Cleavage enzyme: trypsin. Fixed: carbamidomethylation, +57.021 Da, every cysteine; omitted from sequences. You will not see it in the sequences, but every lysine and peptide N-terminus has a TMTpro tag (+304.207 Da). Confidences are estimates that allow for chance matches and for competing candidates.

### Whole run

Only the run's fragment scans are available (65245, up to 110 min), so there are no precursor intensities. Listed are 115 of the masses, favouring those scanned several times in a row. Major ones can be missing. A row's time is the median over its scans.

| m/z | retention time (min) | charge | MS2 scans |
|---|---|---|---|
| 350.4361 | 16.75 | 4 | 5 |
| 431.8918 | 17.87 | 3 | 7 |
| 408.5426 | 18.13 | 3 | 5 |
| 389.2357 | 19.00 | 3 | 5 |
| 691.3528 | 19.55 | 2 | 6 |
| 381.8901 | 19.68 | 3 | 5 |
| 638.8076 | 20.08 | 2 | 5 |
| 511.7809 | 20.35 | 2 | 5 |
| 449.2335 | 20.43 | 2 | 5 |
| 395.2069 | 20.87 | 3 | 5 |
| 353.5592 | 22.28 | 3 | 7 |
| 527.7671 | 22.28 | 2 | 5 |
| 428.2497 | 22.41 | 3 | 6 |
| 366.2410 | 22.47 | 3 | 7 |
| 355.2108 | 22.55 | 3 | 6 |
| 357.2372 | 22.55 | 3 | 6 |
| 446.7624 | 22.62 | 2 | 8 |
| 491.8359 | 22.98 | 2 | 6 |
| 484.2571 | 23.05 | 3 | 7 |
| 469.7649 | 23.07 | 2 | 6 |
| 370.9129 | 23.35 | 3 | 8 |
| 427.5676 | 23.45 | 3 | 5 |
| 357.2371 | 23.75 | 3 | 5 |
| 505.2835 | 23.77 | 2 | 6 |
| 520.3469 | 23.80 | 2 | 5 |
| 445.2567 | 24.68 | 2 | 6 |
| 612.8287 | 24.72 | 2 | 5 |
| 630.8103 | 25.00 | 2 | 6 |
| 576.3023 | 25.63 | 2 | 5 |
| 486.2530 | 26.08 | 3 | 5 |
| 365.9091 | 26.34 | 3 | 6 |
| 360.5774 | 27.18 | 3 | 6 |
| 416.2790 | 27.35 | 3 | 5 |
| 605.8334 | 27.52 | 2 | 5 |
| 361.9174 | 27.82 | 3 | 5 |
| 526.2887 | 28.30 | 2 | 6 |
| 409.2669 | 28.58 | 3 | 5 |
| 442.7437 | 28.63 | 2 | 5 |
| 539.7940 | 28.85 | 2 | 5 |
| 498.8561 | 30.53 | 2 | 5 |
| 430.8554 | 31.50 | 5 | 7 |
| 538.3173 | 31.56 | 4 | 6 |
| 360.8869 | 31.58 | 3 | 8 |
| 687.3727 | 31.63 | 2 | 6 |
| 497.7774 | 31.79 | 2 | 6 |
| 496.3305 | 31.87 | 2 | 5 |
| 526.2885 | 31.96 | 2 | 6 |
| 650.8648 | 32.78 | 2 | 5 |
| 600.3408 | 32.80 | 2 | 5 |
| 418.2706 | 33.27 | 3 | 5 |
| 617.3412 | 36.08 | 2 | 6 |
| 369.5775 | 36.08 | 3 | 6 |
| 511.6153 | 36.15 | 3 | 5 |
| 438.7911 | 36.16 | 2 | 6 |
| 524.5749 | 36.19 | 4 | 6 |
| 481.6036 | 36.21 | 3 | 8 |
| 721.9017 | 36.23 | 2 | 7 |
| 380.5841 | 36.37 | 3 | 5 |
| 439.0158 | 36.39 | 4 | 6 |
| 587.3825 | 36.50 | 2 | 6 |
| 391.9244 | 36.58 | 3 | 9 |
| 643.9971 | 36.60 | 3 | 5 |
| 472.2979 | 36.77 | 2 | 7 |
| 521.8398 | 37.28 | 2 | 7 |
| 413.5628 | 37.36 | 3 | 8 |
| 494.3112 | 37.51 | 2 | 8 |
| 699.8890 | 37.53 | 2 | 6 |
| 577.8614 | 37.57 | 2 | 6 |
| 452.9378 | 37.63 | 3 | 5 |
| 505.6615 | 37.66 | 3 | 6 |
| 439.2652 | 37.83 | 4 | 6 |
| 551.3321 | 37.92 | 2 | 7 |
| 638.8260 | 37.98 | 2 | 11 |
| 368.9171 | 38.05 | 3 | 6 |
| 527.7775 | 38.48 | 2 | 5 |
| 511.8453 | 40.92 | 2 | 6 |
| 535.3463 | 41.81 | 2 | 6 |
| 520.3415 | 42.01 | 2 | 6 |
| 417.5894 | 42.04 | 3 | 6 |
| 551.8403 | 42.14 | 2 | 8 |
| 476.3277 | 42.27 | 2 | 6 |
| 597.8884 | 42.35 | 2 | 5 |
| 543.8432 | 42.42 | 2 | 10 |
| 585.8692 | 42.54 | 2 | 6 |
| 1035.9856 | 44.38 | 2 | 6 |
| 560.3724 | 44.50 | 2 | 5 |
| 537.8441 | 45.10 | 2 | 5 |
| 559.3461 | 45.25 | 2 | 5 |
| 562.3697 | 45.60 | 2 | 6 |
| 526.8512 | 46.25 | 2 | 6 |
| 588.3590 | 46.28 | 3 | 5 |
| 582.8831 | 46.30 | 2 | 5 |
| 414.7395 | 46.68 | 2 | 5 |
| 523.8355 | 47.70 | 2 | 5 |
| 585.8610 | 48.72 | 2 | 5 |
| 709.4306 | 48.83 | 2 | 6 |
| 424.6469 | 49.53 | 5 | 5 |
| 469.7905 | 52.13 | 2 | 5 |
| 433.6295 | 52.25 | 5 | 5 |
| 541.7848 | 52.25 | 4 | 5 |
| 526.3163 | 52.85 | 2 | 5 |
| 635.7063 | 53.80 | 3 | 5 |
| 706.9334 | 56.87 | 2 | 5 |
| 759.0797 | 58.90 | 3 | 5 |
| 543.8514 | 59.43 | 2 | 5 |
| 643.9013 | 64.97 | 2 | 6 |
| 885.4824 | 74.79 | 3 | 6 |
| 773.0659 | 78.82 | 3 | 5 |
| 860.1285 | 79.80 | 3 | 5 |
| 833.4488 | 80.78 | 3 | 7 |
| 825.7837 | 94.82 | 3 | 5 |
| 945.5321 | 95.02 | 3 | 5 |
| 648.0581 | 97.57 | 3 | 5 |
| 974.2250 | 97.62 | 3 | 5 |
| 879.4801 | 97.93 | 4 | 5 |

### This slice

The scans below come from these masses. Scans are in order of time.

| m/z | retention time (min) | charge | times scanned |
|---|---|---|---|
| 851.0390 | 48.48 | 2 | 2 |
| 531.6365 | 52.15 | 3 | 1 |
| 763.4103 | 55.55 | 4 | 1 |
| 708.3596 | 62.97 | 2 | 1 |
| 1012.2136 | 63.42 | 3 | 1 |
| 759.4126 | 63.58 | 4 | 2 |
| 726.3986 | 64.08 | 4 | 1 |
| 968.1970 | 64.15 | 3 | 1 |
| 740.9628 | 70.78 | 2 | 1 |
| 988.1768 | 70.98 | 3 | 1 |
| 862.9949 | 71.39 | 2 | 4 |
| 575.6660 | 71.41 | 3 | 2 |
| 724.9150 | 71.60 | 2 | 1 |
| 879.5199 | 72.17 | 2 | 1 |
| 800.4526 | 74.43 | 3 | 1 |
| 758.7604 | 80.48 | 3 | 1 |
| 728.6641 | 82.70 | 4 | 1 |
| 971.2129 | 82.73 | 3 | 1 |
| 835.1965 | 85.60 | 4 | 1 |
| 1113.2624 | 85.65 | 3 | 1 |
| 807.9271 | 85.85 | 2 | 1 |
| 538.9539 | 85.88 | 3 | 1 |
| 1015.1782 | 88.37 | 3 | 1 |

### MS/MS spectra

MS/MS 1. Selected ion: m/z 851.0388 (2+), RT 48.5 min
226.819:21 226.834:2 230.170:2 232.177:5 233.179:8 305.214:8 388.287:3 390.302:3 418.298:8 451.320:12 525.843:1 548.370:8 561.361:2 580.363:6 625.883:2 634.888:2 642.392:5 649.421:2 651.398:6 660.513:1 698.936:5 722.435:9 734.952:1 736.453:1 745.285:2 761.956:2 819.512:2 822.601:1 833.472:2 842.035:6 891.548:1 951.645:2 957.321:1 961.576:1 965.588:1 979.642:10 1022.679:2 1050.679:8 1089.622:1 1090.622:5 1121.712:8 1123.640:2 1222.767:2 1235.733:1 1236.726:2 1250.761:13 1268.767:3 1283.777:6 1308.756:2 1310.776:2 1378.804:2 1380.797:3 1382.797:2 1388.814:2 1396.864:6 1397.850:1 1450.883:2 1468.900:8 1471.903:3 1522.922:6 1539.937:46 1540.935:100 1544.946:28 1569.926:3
Marked peaks: [(451.320, "y1"), (580.363, "y2"), (651.398, "y3"), (722.435, "y4"), (1283.777, "y6"), (642.392, "y6^2"), (418.298, "b1"), (979.642, "b3"), (1050.679, "b4"), (525.843, "b4^2"), (1121.712, "b5"), (561.361, "b5^2"), (1250.761, "b6"), (625.883, "b6^2"), (833.472, "y5-H2O"), (390.302, "a1"), (822.601, "a2"), (951.645, "a3"), (1022.679, "a4"), (1222.767, "a6"), (842.035, "precursor-H2O^2"), (305.214, "intact tag")]
Best match: LKEAAEK (0.95)

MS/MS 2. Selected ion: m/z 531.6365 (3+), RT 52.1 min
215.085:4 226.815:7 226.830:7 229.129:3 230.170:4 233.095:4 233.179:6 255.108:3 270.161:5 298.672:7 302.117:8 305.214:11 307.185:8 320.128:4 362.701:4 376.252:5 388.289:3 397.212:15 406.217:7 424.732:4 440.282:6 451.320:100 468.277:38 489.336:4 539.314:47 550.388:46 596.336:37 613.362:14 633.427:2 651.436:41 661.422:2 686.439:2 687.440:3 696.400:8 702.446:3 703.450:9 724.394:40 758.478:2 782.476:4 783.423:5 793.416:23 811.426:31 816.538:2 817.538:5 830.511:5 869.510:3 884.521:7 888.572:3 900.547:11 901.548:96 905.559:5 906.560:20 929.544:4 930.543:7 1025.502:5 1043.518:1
Marked peaks: [(451.320, "y1"), (550.388, "y2"), (651.436, "y3"), (782.476, "y4"), (869.510, "y5"), (468.277, "b1"), (539.314, "b2"), (596.336, "b3"), (724.394, "b4"), (811.426, "b5"), (1043.518, "b7"), (633.427, "y3-H2O"), (793.416, "b5-H2O"), (1025.502, "b7-H2O"), (440.282, "a1"), (696.400, "a4"), (215.085, "int MT-H2O"), (233.095, "int MT"), (302.117, "int SMT-H2O"), (320.128, "int SMT"), (305.214, "intact tag")]
Best match: YAGQSMTVK (0.99)

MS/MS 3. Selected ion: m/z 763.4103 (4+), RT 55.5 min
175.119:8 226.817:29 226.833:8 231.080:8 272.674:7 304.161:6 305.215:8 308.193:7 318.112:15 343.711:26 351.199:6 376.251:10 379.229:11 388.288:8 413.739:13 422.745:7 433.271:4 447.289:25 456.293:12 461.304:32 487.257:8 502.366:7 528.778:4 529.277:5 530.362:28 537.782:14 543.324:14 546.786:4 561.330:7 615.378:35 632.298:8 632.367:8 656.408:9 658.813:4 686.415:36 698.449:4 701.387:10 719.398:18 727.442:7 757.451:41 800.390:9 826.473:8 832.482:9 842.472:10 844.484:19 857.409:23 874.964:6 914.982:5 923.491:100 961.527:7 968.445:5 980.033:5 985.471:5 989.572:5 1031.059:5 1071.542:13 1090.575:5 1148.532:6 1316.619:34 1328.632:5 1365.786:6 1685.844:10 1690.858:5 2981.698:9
Marked peaks: [(175.119, "y1"), (304.161, "y2"), (632.298, "y6"), (800.390, "y8"), (857.409, "y9"), (985.471, "y10"), (1148.532, "y11"), (1316.619, "y13"), (658.813, "y13^2"), (874.964, "y14^2"), (923.491, "y15^2"), (980.033, "y16^2"), (376.251, "b1"), (447.289, "b2"), (615.378, "b4"), (686.415, "b5"), (757.451, "b6"), (844.484, "b7"), (968.445, "y10-NH3"), (914.982, "y15-NH3^2"), (826.473, "b7-H2O"), (502.366, "int PK-CO"), (530.362, "int PK"), (698.449, "int PKPA"), (989.572, "int PKPAYQ"), (305.215, "intact tag")]
Best match: AAPAAASM[Oxidation]TIPKPAYQGPAGAAEER (0.99)

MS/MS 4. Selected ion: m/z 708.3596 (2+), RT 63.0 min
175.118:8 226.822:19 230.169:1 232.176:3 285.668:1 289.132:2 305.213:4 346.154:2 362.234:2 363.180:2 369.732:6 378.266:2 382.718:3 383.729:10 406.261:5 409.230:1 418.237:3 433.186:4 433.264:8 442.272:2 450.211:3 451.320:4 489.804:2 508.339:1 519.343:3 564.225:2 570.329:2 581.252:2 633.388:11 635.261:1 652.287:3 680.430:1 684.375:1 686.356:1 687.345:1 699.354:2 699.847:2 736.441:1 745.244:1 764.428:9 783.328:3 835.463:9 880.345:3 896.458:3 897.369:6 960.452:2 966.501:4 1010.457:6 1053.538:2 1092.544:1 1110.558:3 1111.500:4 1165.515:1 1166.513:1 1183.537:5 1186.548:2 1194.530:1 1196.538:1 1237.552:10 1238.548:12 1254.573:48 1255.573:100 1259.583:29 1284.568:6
Marked peaks: [(175.118, "y1"), (363.180, "y3"), (450.211, "y4"), (581.252, "y5"), (652.287, "y6"), (783.328, "y7"), (897.369, "y8"), (1010.457, "y9"), (406.261, "b1"), (519.343, "b2"), (633.388, "b3"), (764.428, "b4"), (835.463, "b5"), (966.501, "b6"), (1053.538, "b7"), (1110.558, "b8"), (289.132, "y2-NH3"), (346.154, "y3-NH3"), (433.186, "y4-NH3"), (564.225, "y5-NH3"), (635.261, "y6-NH3"), (880.345, "y8-NH3"), (1092.544, "b8-H2O"), (378.266, "a1"), (699.354, "precursor-H2O^2"), (699.847, "precursor-NH3^2"), (305.213, "intact tag")]
Best match: TLNMAMSGMR (0.99)

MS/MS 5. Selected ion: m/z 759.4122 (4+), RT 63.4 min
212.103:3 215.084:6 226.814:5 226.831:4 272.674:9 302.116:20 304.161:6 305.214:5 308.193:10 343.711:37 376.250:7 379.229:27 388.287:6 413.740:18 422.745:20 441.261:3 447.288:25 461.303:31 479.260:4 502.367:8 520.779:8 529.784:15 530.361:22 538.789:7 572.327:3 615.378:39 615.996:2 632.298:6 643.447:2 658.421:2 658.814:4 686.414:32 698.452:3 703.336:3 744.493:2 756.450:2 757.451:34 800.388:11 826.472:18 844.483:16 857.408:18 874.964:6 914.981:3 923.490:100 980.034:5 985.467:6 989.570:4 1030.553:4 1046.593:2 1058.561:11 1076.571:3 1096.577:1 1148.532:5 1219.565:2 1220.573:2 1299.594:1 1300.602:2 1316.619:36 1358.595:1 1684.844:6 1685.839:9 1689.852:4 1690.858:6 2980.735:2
Relative to scan 3, the neutral mass is about 15.99 Da lighter. Recurring here: that scan's y9, y10, y11, y13, y13^2, y14^2, y15^2 and y16^2.
Marked peaks: [(304.161, "y2"), (632.298, "y6"), (703.336, "y7"), (800.388, "y8"), (857.408, "y9"), (985.467, "y10"), (1148.532, "y11"), (1219.565, "y12"), (1316.619, "y13"), (658.814, "y13^2"), (874.964, "y14^2"), (923.490, "y15^2"), (615.996, "y15^3"), (980.034, "y16^2"), (1030.553, "y17^2"), (376.250, "b1"), (447.288, "b2"), (615.378, "b4"), (686.414, "b5"), (757.451, "b6"), (844.483, "b7"), (1076.571, "b9"), (1299.594, "y13-NH3"), (914.981, "y15-NH3^2"), (826.472, "b7-H2O"), (1058.561, "b9-H2O"), (658.421, "a5"), (502.367, "int PK-CO"), (530.361, "int PK"), (643.447, "int IPK"), (698.452, "int PKPA"), (744.493, "int TIPK"), (989.570, "int PKPAYQ"), (305.214, "intact tag"), (1220.573, "y12 iso1"), (1300.602, "y13-NH3 iso1")]
Best match: AAPAAASMTIPKPAYQGPAGAAEER (0.99)

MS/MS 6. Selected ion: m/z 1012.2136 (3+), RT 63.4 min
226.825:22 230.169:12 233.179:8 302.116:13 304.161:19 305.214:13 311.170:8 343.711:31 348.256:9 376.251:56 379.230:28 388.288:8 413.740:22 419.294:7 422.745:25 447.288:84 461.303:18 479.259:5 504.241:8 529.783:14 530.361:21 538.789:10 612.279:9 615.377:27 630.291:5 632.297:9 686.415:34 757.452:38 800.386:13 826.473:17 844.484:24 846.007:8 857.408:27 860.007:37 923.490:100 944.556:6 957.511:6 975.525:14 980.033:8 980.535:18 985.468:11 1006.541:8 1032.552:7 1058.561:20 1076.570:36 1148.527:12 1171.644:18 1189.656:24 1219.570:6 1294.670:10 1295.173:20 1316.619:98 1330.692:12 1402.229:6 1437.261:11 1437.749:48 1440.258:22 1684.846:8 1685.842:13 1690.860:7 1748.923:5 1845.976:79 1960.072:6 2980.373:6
The same neutral mass as scan 5, in a different charge state and at about the same time. The peaks in common include that scan's y8, y9, y10, y11, y12, y13, y15^2 and y16^2.
Marked peaks: [(304.161, "y2"), (504.241, "y4"), (632.297, "y6"), (800.386, "y8"), (857.408, "y9"), (985.468, "y10"), (1148.527, "y11"), (1219.570, "y12"), (1316.619, "y13"), (1748.923, "y14"), (1845.976, "y15"), (923.490, "y15^2"), (980.033, "y16^2"), (1294.670, "y23^2"), (376.251, "b1"), (447.288, "b2"), (615.377, "b4"), (686.415, "b5"), (757.452, "b6"), (844.484, "b7"), (975.525, "b8"), (1076.570, "b9"), (1189.656, "b10"), (860.007, "b12^2"), (826.473, "b7-H2O"), (957.511, "b8-H2O"), (1058.561, "b9-H2O"), (1171.644, "b10-H2O"), (348.256, "a1"), (419.294, "a2"), (1006.541, "precursor-NH3^3"), (311.170, "int APAA"), (530.361, "int PK"), (305.214, "intact tag"), (980.535, "y16^2 iso1"), (1295.173, "y23^2 iso1")]
Best match: AAPAAASMTIPKPAYQGPAGAAEER (0.99)

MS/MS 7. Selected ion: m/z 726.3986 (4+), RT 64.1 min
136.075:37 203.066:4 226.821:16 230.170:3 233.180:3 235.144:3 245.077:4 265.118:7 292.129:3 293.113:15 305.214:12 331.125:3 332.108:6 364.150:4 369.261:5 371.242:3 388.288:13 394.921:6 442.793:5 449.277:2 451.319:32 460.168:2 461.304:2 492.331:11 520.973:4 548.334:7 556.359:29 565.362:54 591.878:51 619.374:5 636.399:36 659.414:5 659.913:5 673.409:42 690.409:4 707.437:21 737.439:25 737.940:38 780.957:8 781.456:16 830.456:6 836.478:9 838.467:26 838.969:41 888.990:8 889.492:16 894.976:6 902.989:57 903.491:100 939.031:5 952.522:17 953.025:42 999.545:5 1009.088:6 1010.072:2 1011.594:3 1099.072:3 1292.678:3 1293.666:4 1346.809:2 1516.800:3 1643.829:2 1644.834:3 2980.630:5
Marked peaks: [(451.319, "y1"), (565.362, "y2"), (636.399, "y3"), (707.437, "y4"), (836.478, "y5"), (999.545, "y6"), (369.261, "b1^2"), (442.793, "b2^2"), (492.331, "b3^2"), (556.359, "b4^2"), (591.878, "b5^2"), (673.409, "b6^2"), (737.439, "b7^2"), (780.957, "b8^2"), (838.467, "b9^2"), (902.989, "b10^2"), (952.522, "b11^2"), (548.334, "y2-NH3"), (619.374, "y3-NH3"), (690.409, "y4-NH3"), (203.066, "int SD"), (245.077, "int DE"), (265.118, "int YE-CO"), (292.129, "int YQ"), (293.113, "int YE"), (331.125, "int QSD"), (332.108, "int SDE"), (364.150, "int YEA"), (460.168, "int QSDE"), (136.075, "imm(Y)"), (305.214, "intact tag"), (737.940, "b7^2 iso1"), (838.969, "b9^2 iso1"), (903.491, "b10^2 iso1")]
Best match: KFVQAYQSDEVYEAANK (0.99)

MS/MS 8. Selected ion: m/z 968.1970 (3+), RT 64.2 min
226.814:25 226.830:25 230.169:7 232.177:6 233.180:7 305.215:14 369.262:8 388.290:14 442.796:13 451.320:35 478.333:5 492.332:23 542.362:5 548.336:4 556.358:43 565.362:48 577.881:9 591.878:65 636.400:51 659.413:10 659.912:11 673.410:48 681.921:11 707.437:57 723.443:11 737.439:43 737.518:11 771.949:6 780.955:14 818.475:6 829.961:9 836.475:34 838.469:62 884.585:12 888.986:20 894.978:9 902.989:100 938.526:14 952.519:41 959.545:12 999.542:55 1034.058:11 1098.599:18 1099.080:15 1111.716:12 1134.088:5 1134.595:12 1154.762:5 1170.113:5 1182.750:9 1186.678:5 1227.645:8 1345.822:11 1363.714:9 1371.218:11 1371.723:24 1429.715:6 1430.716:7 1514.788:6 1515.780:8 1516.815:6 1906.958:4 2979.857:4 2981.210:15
Same neutral mass as scan 7, in a different charge state and at about the same time. The peaks in common include scan 7's b10^2, b11^2, y1, y2, y3, y4, y5 and y6.
Marked peaks: [(451.320, "y1"), (565.362, "y2"), (636.400, "y3"), (707.437, "y4"), (836.475, "y5"), (999.542, "y6"), (1227.645, "y8"), (1429.715, "y10"), (737.518, "b1"), (369.262, "b1^2"), (884.585, "b2"), (442.796, "b2^2"), (492.332, "b3^2"), (1111.716, "b4"), (556.358, "b4^2"), (1182.750, "b5"), (591.878, "b5^2"), (1345.822, "b6"), (673.410, "b6^2"), (737.439, "b7^2"), (780.955, "b8^2"), (838.469, "b9^2"), (902.989, "b10^2"), (952.519, "b11^2"), (1034.058, "b12^2"), (1134.088, "b14^2"), (548.336, "y2-NH3"), (818.475, "y5-H2O"), (771.949, "b8-H2O^2"), (829.961, "b9-NH3^2"), (1154.762, "a5"), (305.215, "intact tag"), (1134.595, "b14^2 iso1"), (1430.716, "y10 iso1")]
Best match: KFVQAYQSDEVYEAANK (0.99)

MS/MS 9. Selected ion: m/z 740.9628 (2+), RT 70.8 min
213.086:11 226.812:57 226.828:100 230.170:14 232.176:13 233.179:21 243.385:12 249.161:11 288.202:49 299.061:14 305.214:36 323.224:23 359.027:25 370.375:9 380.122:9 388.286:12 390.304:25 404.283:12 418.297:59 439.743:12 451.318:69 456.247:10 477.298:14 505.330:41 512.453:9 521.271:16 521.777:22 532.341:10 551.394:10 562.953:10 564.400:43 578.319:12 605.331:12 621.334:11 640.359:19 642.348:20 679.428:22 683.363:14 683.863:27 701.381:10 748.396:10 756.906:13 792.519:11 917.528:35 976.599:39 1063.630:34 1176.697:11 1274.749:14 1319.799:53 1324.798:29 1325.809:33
Marked peaks: [(451.318, "y1"), (564.400, "y2"), (679.428, "y3"), (792.519, "y4"), (976.599, "y6"), (1063.630, "y7"), (418.297, "b1"), (505.330, "b2"), (917.528, "b6"), (390.304, "a1"), (305.214, "intact tag")]
Best match: ISPSLDLK (0.85)

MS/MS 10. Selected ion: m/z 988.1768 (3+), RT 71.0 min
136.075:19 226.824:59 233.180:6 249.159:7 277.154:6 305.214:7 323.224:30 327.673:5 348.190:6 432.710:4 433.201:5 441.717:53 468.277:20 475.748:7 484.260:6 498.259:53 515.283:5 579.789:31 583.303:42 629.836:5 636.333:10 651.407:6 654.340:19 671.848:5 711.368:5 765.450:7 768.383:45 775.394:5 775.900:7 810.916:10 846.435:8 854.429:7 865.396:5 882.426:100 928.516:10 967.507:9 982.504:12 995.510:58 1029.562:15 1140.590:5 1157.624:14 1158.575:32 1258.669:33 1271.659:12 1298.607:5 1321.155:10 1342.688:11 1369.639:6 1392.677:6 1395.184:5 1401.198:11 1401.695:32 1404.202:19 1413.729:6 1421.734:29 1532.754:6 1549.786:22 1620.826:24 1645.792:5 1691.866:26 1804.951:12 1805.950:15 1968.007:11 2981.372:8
Marked peaks: -
Best match: unassigned

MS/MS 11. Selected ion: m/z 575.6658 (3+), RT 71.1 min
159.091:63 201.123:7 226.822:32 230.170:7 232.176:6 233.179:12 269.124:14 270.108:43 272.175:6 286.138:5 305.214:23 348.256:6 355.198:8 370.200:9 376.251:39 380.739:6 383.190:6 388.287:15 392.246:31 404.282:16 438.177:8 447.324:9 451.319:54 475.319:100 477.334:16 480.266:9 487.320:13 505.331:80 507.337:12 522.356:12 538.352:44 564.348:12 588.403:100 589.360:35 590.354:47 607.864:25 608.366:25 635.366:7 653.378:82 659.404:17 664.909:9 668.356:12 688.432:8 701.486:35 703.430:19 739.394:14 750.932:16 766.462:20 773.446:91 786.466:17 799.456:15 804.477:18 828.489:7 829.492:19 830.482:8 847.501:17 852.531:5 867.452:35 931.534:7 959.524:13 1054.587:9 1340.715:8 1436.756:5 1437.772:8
Marked peaks: [(451.319, "y1"), (538.352, "y2"), (653.378, "y3"), (766.462, "y4"), (392.246, "b1"), (505.331, "b2"), (659.404, "b4"), (773.446, "b5"), (959.524, "b6"), (635.366, "y3-H2O"), (487.320, "b2-H2O"), (477.334, "a2"), (931.534, "a6"), (269.124, "int PGN"), (159.091, "imm(W)"), (305.214, "intact tag")]
Best match: SIPGNWIDSK (0.99)

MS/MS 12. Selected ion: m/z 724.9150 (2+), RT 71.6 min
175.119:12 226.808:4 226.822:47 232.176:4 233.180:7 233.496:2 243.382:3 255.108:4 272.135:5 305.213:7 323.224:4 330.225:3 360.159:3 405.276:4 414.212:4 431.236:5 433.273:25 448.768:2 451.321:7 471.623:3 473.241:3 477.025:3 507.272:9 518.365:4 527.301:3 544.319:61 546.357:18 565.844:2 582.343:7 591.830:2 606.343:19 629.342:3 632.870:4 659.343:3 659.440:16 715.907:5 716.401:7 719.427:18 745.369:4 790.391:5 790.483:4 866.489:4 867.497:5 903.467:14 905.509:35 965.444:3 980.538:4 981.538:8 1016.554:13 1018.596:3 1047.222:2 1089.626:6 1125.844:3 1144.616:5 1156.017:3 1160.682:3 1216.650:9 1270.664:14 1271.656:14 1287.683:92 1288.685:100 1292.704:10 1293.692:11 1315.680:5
Marked peaks: [(175.119, "y1"), (431.236, "y4"), (544.319, "y5"), (659.343, "y6"), (790.391, "y7"), (903.467, "y8"), (1016.554, "y9"), (433.273, "b1"), (546.357, "b2"), (659.440, "b3"), (790.483, "b4"), (905.509, "b5"), (1018.596, "b6"), (1089.626, "b7"), (272.135, "y2-NH3"), (414.212, "y4-NH3"), (405.276, "a1"), (518.365, "a2"), (715.907, "precursor-H2O^2"), (716.401, "precursor-NH3^2"), (360.159, "int IMD"), (473.241, "int IIMD"), (305.213, "intact tag")]
Best match: QIIMDIAANR (0.99)

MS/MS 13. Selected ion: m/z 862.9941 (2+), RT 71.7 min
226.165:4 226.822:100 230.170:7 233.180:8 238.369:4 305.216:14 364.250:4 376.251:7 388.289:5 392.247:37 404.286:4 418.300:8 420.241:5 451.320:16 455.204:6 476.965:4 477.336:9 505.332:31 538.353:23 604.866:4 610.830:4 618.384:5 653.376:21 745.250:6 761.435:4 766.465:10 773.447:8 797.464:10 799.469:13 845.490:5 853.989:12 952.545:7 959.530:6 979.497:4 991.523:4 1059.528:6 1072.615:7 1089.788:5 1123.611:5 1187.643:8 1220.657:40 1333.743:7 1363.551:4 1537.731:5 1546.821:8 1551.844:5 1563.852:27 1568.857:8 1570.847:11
Same neutral mass as scan 11, in a different charge state. The peaks in common include scan 11's b1, b2, b5, b6, y1, y2, y3 and y4.
Marked peaks: [(451.320, "y1"), (538.353, "y2"), (653.376, "y3"), (766.465, "y4"), (952.545, "y5"), (1123.611, "y7"), (1220.657, "y8"), (610.830, "y8^2"), (1333.743, "y9"), (392.247, "b1"), (505.332, "b2"), (773.447, "b5"), (959.530, "b6"), (1072.615, "b7"), (1187.643, "b8"), (364.250, "a1"), (477.336, "a2"), (853.989, "precursor-H2O^2"), (455.204, "int PGNW"), (305.216, "intact tag")]
Best match: SIPGNWIDSK (0.99)

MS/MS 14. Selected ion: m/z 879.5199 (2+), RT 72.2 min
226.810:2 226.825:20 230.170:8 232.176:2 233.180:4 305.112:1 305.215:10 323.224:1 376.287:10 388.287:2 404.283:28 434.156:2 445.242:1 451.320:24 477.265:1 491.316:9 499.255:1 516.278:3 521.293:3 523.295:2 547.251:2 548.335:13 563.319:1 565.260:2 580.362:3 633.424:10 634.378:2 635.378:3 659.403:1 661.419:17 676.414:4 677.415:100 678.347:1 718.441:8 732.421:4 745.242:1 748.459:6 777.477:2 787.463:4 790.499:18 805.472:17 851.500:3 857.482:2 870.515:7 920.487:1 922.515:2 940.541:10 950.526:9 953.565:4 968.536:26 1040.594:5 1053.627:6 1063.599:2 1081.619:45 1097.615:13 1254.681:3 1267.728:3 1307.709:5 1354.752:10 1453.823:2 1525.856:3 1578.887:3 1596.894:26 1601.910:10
Marked peaks: [(451.320, "y1"), (580.362, "y2"), (677.415, "y3"), (790.499, "y4"), (953.565, "y5"), (1040.594, "y6"), (1097.615, "y7"), (1267.728, "y9"), (1354.752, "y10"), (404.283, "b1"), (491.316, "b2"), (548.335, "b3"), (661.419, "b4"), (718.441, "b5"), (805.472, "b6"), (968.536, "b7"), (1081.619, "b8"), (1307.709, "b10"), (659.403, "y3-H2O"), (787.463, "b6-H2O"), (950.526, "b7-H2O"), (376.287, "a1"), (633.424, "a4"), (777.477, "a6"), (940.541, "a7"), (1053.627, "a8"), (870.515, "precursor-H2O^2"), (305.215, "intact tag")]
Best match: VSGIGSYLPEK (0.99)

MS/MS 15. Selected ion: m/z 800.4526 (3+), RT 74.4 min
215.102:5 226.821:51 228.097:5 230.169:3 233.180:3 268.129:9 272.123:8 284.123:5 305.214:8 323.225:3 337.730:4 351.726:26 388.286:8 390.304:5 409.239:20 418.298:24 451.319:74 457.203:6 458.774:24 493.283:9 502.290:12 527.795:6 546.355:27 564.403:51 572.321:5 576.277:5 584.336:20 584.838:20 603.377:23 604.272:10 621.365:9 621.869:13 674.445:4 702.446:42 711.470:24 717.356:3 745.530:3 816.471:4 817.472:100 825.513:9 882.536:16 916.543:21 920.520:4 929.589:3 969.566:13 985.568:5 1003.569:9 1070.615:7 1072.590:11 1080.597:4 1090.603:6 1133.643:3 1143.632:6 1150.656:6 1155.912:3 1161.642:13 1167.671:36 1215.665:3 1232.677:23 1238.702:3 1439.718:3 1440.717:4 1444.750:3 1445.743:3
Marked peaks: [(451.319, "y1"), (564.403, "y2"), (711.470, "y3"), (825.513, "y4"), (882.536, "y5"), (969.566, "y6"), (1070.615, "y7"), (1167.671, "y8"), (584.336, "y8^2"), (1238.702, "y9"), (418.298, "b1"), (546.355, "b2"), (603.377, "b3"), (702.446, "b4"), (817.472, "b5"), (916.543, "b6"), (1003.569, "b7"), (1090.603, "b8"), (1161.642, "b9"), (1232.677, "b10"), (985.568, "b7-H2O"), (1072.590, "b8-H2O"), (1143.632, "b9-H2O"), (390.304, "a1"), (1133.643, "a9"), (215.102, "int VD"), (272.123, "int GVD"), (457.203, "int PTSGN"), (604.272, "int PTSGNF"), (305.214, "intact tag"), (584.838, "y8^2 iso1")]
Best match: IQGVDVSSAAPTSGNFLK (0.99)

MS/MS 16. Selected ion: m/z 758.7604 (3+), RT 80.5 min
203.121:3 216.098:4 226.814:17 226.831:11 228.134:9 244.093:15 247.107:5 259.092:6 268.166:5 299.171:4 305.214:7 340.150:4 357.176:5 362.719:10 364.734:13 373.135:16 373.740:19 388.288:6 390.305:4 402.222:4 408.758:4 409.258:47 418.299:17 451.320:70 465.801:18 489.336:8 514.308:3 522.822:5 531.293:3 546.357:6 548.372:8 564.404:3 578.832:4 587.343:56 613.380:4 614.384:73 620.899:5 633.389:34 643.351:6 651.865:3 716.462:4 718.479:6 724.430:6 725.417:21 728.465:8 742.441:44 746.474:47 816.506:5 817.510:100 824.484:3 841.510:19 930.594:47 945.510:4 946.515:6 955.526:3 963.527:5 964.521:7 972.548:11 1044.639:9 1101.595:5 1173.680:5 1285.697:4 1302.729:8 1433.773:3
Marked peaks: [(451.320, "y1"), (614.384, "y2"), (742.441, "y3"), (841.510, "y4"), (972.548, "y5"), (1101.595, "y6"), (418.299, "b1"), (489.336, "b2"), (546.357, "b3"), (633.389, "b4"), (746.474, "b5"), (817.510, "b6"), (930.594, "b7"), (1044.639, "b8"), (1173.680, "b9"), (1302.729, "b10"), (1433.773, "b11"), (724.430, "y3-H2O"), (725.417, "y3-NH3"), (824.484, "y4-NH3"), (955.526, "y5-NH3"), (728.465, "b5-H2O"), (1285.697, "b10-NH3"), (390.305, "a1"), (718.479, "a5"), (216.098, "int AGS"), (228.134, "int LN"), (244.093, "int NE"), (259.092, "int EE"), (299.171, "int ALN"), (357.176, "int LNE"), (373.135, "int NEE"), (305.214, "intact tag")]
Best match: IAGSLALNEEMVQYK (0.99)

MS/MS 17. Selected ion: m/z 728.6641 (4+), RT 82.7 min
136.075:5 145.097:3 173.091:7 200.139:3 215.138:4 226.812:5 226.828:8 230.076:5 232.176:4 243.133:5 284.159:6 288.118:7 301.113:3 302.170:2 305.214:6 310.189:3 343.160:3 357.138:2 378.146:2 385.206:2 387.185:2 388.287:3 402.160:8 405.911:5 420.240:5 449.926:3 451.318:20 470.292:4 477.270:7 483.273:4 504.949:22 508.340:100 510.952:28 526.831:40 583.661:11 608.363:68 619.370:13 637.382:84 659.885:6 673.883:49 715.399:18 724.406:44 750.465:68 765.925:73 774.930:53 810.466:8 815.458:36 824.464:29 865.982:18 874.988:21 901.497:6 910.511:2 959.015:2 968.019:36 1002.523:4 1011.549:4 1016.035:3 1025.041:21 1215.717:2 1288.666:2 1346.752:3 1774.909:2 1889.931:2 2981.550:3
Marked peaks: [(451.318, "y1"), (508.340, "y2"), (637.382, "y3"), (750.465, "y4"), (420.240, "b1"), (470.292, "b3^2"), (526.831, "b4^2"), (1215.717, "b5"), (608.363, "b5^2"), (1346.752, "b6"), (673.883, "b6^2"), (724.406, "b7^2"), (774.930, "b8^2"), (824.464, "b9^2"), (874.988, "b10^2"), (910.511, "b11^2"), (968.019, "b12^2"), (1025.041, "b13^2"), (619.370, "y3-H2O"), (310.189, "y3-H2O^2"), (715.399, "b7-H2O^2"), (765.925, "b8-H2O^2"), (815.458, "b9-H2O^2"), (865.982, "b10-H2O^2"), (901.497, "b11-H2O^2"), (959.015, "b12-H2O^2"), (1016.035, "b13-H2O^2"), (145.097, "int TA-CO"), (173.091, "int TA"), (215.138, "int LE-CO"), (230.076, "int DN"), (243.133, "int LE"), (284.159, "int TTV-H2O"), (288.118, "int TAD"), (301.113, "int ADN"), (302.170, "int TTV"), (343.160, "int DNI"), (387.185, "int VTAD"), (402.160, "int TADN"), (136.075, "imm(Y)"), (305.214, "intact tag")]
Best match: DKSLYMTTVTADNILEGK (0.99)

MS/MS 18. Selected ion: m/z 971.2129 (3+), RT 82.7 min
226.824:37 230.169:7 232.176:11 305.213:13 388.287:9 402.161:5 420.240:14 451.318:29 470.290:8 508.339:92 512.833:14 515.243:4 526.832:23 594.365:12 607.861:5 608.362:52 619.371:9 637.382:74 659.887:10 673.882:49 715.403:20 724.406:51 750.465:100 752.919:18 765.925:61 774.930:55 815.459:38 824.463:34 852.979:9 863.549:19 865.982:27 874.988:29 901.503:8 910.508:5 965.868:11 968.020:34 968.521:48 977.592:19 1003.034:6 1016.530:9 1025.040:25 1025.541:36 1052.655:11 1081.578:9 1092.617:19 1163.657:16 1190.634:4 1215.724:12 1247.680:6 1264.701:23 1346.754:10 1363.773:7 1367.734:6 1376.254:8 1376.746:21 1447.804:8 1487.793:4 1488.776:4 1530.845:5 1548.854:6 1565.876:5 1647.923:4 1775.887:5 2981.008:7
Same neutral mass as scan 17, in a different charge state and at about the same time. The peaks in common include that scan's b10^2, b11^2, b12^2, b13^2, y1, y2, y3 and y4.
Marked peaks: [(451.318, "y1"), (508.339, "y2"), (637.382, "y3"), (750.465, "y4"), (863.549, "y5"), (977.592, "y6"), (1092.617, "y7"), (1163.657, "y8"), (1264.701, "y9"), (1363.773, "y10"), (1565.876, "y12"), (420.240, "b1"), (470.290, "b3^2"), (1052.655, "b4"), (526.832, "b4^2"), (1215.724, "b5"), (608.362, "b5^2"), (1346.754, "b6"), (673.882, "b6^2"), (1447.804, "b7"), (724.406, "b7^2"), (1548.854, "b8"), (774.930, "b8^2"), (1647.923, "b9"), (824.463, "b9^2"), (874.988, "b10^2"), (910.508, "b11^2"), (968.020, "b12^2"), (1025.040, "b13^2"), (1081.578, "b14^2"), (619.371, "y3-H2O"), (1247.680, "y9-NH3"), (715.403, "b7-H2O^2"), (1530.845, "b8-H2O"), (765.925, "b8-H2O^2"), (815.459, "b9-H2O^2"), (865.982, "b10-H2O^2"), (901.503, "b11-H2O^2"), (1016.530, "b13-NH3^2"), (402.161, "int TADN"), (305.213, "intact tag"), (968.521, "b12^2 iso1"), (1025.541, "b13^2 iso1")]
Best match: DKSLYMTTVTADNILEGK (0.99)

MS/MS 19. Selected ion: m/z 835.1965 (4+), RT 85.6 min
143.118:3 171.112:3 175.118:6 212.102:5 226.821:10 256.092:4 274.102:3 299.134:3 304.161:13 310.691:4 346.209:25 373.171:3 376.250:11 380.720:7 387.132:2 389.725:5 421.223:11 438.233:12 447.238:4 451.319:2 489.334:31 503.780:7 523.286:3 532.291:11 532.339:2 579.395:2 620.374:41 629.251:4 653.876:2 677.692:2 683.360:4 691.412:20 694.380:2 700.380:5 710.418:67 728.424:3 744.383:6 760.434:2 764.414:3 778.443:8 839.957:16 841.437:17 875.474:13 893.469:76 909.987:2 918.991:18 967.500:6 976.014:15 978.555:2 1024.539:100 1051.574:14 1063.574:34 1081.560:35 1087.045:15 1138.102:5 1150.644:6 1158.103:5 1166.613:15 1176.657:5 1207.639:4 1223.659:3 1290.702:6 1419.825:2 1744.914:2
Marked peaks: [(175.118, "y1"), (304.161, "y2"), (744.383, "y6"), (841.437, "y7"), (421.223, "y7^2"), (1051.574, "y9"), (1150.644, "y10"), (653.876, "y11^2"), (1419.825, "y12"), (710.418, "y12^2"), (839.957, "y15^2"), (875.474, "y16^2"), (918.991, "y17^2"), (976.014, "y18^2"), (1024.539, "y19^2"), (683.360, "y19^3"), (1081.560, "y20^2"), (1138.102, "y21^2"), (1166.613, "y22^2"), (376.250, "b1"), (489.334, "b2"), (620.374, "b3"), (691.412, "b4"), (778.443, "b5"), (893.469, "b6"), (1063.574, "b8"), (1176.657, "b9"), (1290.702, "b10"), (909.987, "y17-H2O^2"), (967.500, "y18-NH3^2"), (1158.103, "y22-NH3^2"), (760.434, "b5-H2O"), (143.118, "int LG-CO"), (171.112, "int LG"), (212.102, "int NP"), (256.092, "int ASD-H2O"), (274.102, "int ASD"), (299.134, "int PNS"), (373.171, "int SDLG")]
Best match: AIMASDLGLNPNSAGSDIRVPLPPLTEER (0.99)

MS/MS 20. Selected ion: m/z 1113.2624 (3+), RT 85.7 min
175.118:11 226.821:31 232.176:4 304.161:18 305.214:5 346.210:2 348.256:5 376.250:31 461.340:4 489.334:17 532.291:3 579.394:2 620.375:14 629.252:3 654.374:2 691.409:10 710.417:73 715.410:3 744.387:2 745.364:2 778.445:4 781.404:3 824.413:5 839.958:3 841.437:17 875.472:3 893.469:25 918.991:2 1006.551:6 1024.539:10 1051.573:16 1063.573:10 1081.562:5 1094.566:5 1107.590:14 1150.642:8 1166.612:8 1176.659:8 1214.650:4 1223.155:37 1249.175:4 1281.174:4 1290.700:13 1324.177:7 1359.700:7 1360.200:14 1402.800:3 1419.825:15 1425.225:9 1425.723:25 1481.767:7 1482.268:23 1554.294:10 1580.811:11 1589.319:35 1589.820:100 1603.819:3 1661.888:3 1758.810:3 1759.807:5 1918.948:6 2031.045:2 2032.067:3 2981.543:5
Same neutral mass as scan 19, at another charge and at about the same time. The peaks in common include that scan's y12, y12^2, y15^2, y16^2, y17^2, y19^2, y20^2 and y22^2.
Marked peaks: [(175.118, "y1"), (304.161, "y2"), (744.387, "y6"), (841.437, "y7"), (1051.573, "y9"), (1150.642, "y10"), (1419.825, "y12"), (710.417, "y12^2"), (839.958, "y15^2"), (875.472, "y16^2"), (918.991, "y17^2"), (1024.539, "y19^2"), (1081.562, "y20^2"), (1166.612, "y22^2"), (1223.155, "y23^2"), (1324.177, "y25^2"), (1359.700, "y26^2"), (1425.225, "y27^2"), (1481.767, "y28^2"), (376.250, "b1"), (489.334, "b2"), (620.375, "b3"), (691.409, "b4"), (778.445, "b5"), (893.469, "b6"), (1006.551, "b7"), (1063.573, "b8"), (1176.659, "b9"), (1290.700, "b10"), (1918.948, "b17"), (1094.566, "b19^2"), (1249.175, "b22^2"), (824.413, "y7-NH3"), (1402.800, "y12-NH3"), (1661.888, "y15-NH3"), (2031.045, "y19-NH3"), (1214.650, "y23-NH3^2"), (348.256, "a1"), (461.340, "a2"), (1107.590, "precursor-NH3^3"), (305.214, "intact tag"), (1360.200, "y26^2 iso1"), (1425.723, "y27^2 iso1"), (1482.268, "y28^2 iso1")]
Best match: AIMASDLGLNPNSAGSDIRVPLPPLTEER (0.99)

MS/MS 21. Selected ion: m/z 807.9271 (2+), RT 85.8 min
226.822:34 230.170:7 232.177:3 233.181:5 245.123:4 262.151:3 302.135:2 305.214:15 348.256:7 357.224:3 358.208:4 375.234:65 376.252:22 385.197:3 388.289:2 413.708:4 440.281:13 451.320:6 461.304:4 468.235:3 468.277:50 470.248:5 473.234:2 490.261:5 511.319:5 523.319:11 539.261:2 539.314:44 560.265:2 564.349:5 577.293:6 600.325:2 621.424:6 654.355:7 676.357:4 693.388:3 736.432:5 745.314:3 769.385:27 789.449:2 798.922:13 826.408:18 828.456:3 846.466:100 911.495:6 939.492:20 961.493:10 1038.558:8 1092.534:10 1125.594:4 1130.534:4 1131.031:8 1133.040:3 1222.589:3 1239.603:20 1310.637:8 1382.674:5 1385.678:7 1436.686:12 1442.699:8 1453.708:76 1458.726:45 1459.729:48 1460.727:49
Marked peaks: [(262.151, "y2"), (375.234, "y3"), (490.261, "y4"), (577.293, "y5"), (676.357, "y6"), (789.449, "y7"), (846.466, "y8"), (961.493, "y9"), (1092.534, "y10"), (1239.603, "y11"), (376.252, "b1"), (523.319, "b2"), (654.355, "b3"), (769.385, "b4"), (826.408, "b5"), (939.492, "b6"), (1038.558, "b7"), (1125.594, "b8"), (245.123, "y2-NH3"), (357.224, "y3-H2O"), (358.208, "y3-NH3"), (473.234, "y4-NH3"), (560.265, "y5-NH3"), (828.456, "y8-H2O"), (348.256, "a1"), (911.495, "a6"), (798.922, "precursor-H2O^2"), (302.135, "int VSD"), (305.214, "intact tag")]
Best match: AFMDGLVSDLSR (0.99)

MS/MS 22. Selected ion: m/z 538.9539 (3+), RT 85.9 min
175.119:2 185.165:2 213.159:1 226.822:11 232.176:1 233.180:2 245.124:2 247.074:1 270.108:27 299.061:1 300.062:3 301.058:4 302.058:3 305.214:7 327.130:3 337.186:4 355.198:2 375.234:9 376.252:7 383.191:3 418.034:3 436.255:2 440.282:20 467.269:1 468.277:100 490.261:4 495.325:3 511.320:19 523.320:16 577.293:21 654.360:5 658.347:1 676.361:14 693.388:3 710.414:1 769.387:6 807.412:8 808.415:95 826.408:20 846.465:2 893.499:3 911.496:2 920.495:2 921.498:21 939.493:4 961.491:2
Same neutral mass as scan 21, at another charge and at about the same time. Shared peaks include that scan's b5, b6, y3, y4, y5, y6, y8 and y9.
Marked peaks: [(175.119, "y1"), (375.234, "y3"), (490.261, "y4"), (577.293, "y5"), (676.361, "y6"), (846.465, "y8"), (961.491, "y9"), (376.252, "b1"), (523.320, "b2"), (654.360, "b3"), (769.387, "b4"), (826.408, "b5"), (939.493, "b6"), (245.124, "y2-NH3"), (658.347, "y6-H2O"), (495.325, "a2"), (911.496, "a6"), (305.214, "intact tag")]
Best match: AFMDGLVSDLSR (0.99)

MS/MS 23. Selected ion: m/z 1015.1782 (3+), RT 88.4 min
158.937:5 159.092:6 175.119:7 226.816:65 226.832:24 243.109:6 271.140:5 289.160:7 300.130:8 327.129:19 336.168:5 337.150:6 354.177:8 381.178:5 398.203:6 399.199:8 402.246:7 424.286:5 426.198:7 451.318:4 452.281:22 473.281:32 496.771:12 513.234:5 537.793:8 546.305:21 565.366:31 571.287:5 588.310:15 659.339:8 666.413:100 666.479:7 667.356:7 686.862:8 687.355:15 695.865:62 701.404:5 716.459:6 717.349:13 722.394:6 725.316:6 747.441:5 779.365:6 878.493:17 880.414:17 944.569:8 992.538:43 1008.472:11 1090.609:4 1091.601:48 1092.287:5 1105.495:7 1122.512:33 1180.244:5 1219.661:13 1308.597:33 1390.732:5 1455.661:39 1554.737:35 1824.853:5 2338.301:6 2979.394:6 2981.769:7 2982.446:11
Marked peaks: [(175.119, "y1"), (289.160, "y2"), (402.246, "y3"), (473.281, "y4"), (588.310, "y5"), (717.349, "y6"), (880.414, "y7"), (1008.472, "y8"), (1122.512, "y9"), (1308.597, "y10"), (1455.661, "y11"), (1554.737, "y12"), (1824.853, "y15"), (452.281, "b1"), (565.366, "b2"), (666.413, "b3"), (878.493, "b5"), (992.538, "b6"), (1091.601, "b7"), (1219.661, "b8"), (1390.732, "b10"), (571.287, "y5-NH3"), (1105.495, "y9-NH3"), (424.286, "a1"), (243.109, "int QN"), (271.140, "int NGV"), (300.130, "int QNG"), (327.129, "int PDN"), (399.199, "int VQNG"), (426.198, "int PDNV"), (159.092, "imm(W)")]
Best match: FITPDNVQNGVVFWNQYEDALNR (0.99)

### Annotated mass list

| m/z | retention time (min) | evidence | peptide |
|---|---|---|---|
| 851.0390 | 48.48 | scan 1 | LKEAAEK |
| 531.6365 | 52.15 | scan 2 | YAGQSMTVK |
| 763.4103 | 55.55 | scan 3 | AAPAAASM[Oxidation]TIPKPAYQGPAGAAEER |
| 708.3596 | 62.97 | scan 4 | TLNMAMSGMR |
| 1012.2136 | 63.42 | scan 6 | AAPAAASMTIPKPAYQGPAGAAEER |
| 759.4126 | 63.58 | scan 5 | AAPAAASMTIPKPAYQGPAGAAEER |
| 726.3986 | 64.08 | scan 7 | KFVQAYQSDEVYEAANK |
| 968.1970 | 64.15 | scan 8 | KFVQAYQSDEVYEAANK |
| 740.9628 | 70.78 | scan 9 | ISPSLDLK |
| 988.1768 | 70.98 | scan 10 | unlabelled |
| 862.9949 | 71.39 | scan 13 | SIPGNWIDSK |
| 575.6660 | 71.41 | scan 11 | SIPGNWIDSK |
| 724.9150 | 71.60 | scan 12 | QIIMDIAANR |
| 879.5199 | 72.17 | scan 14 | VSGIGSYLPEK |
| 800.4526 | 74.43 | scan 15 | IQGVDVSSAAPTSGNFLK |
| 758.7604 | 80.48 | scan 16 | IAGSLALNEEMVQYK |
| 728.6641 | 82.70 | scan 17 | DKSLYMTTVTADNILEGK |
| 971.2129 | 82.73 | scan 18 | DKSLYMTTVTADNILEGK |
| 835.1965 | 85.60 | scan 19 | AIMASDLGLNPNSAGSDIRVPLPPLTEER |
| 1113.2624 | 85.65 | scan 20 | AIMASDLGLNPNSAGSDIRVPLPPLTEER |
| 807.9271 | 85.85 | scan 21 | AFMDGLVSDLSR |
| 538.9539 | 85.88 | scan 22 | AFMDGLVSDLSR |
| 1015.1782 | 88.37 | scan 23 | FITPDNVQNGVVFWNQYEDALNR |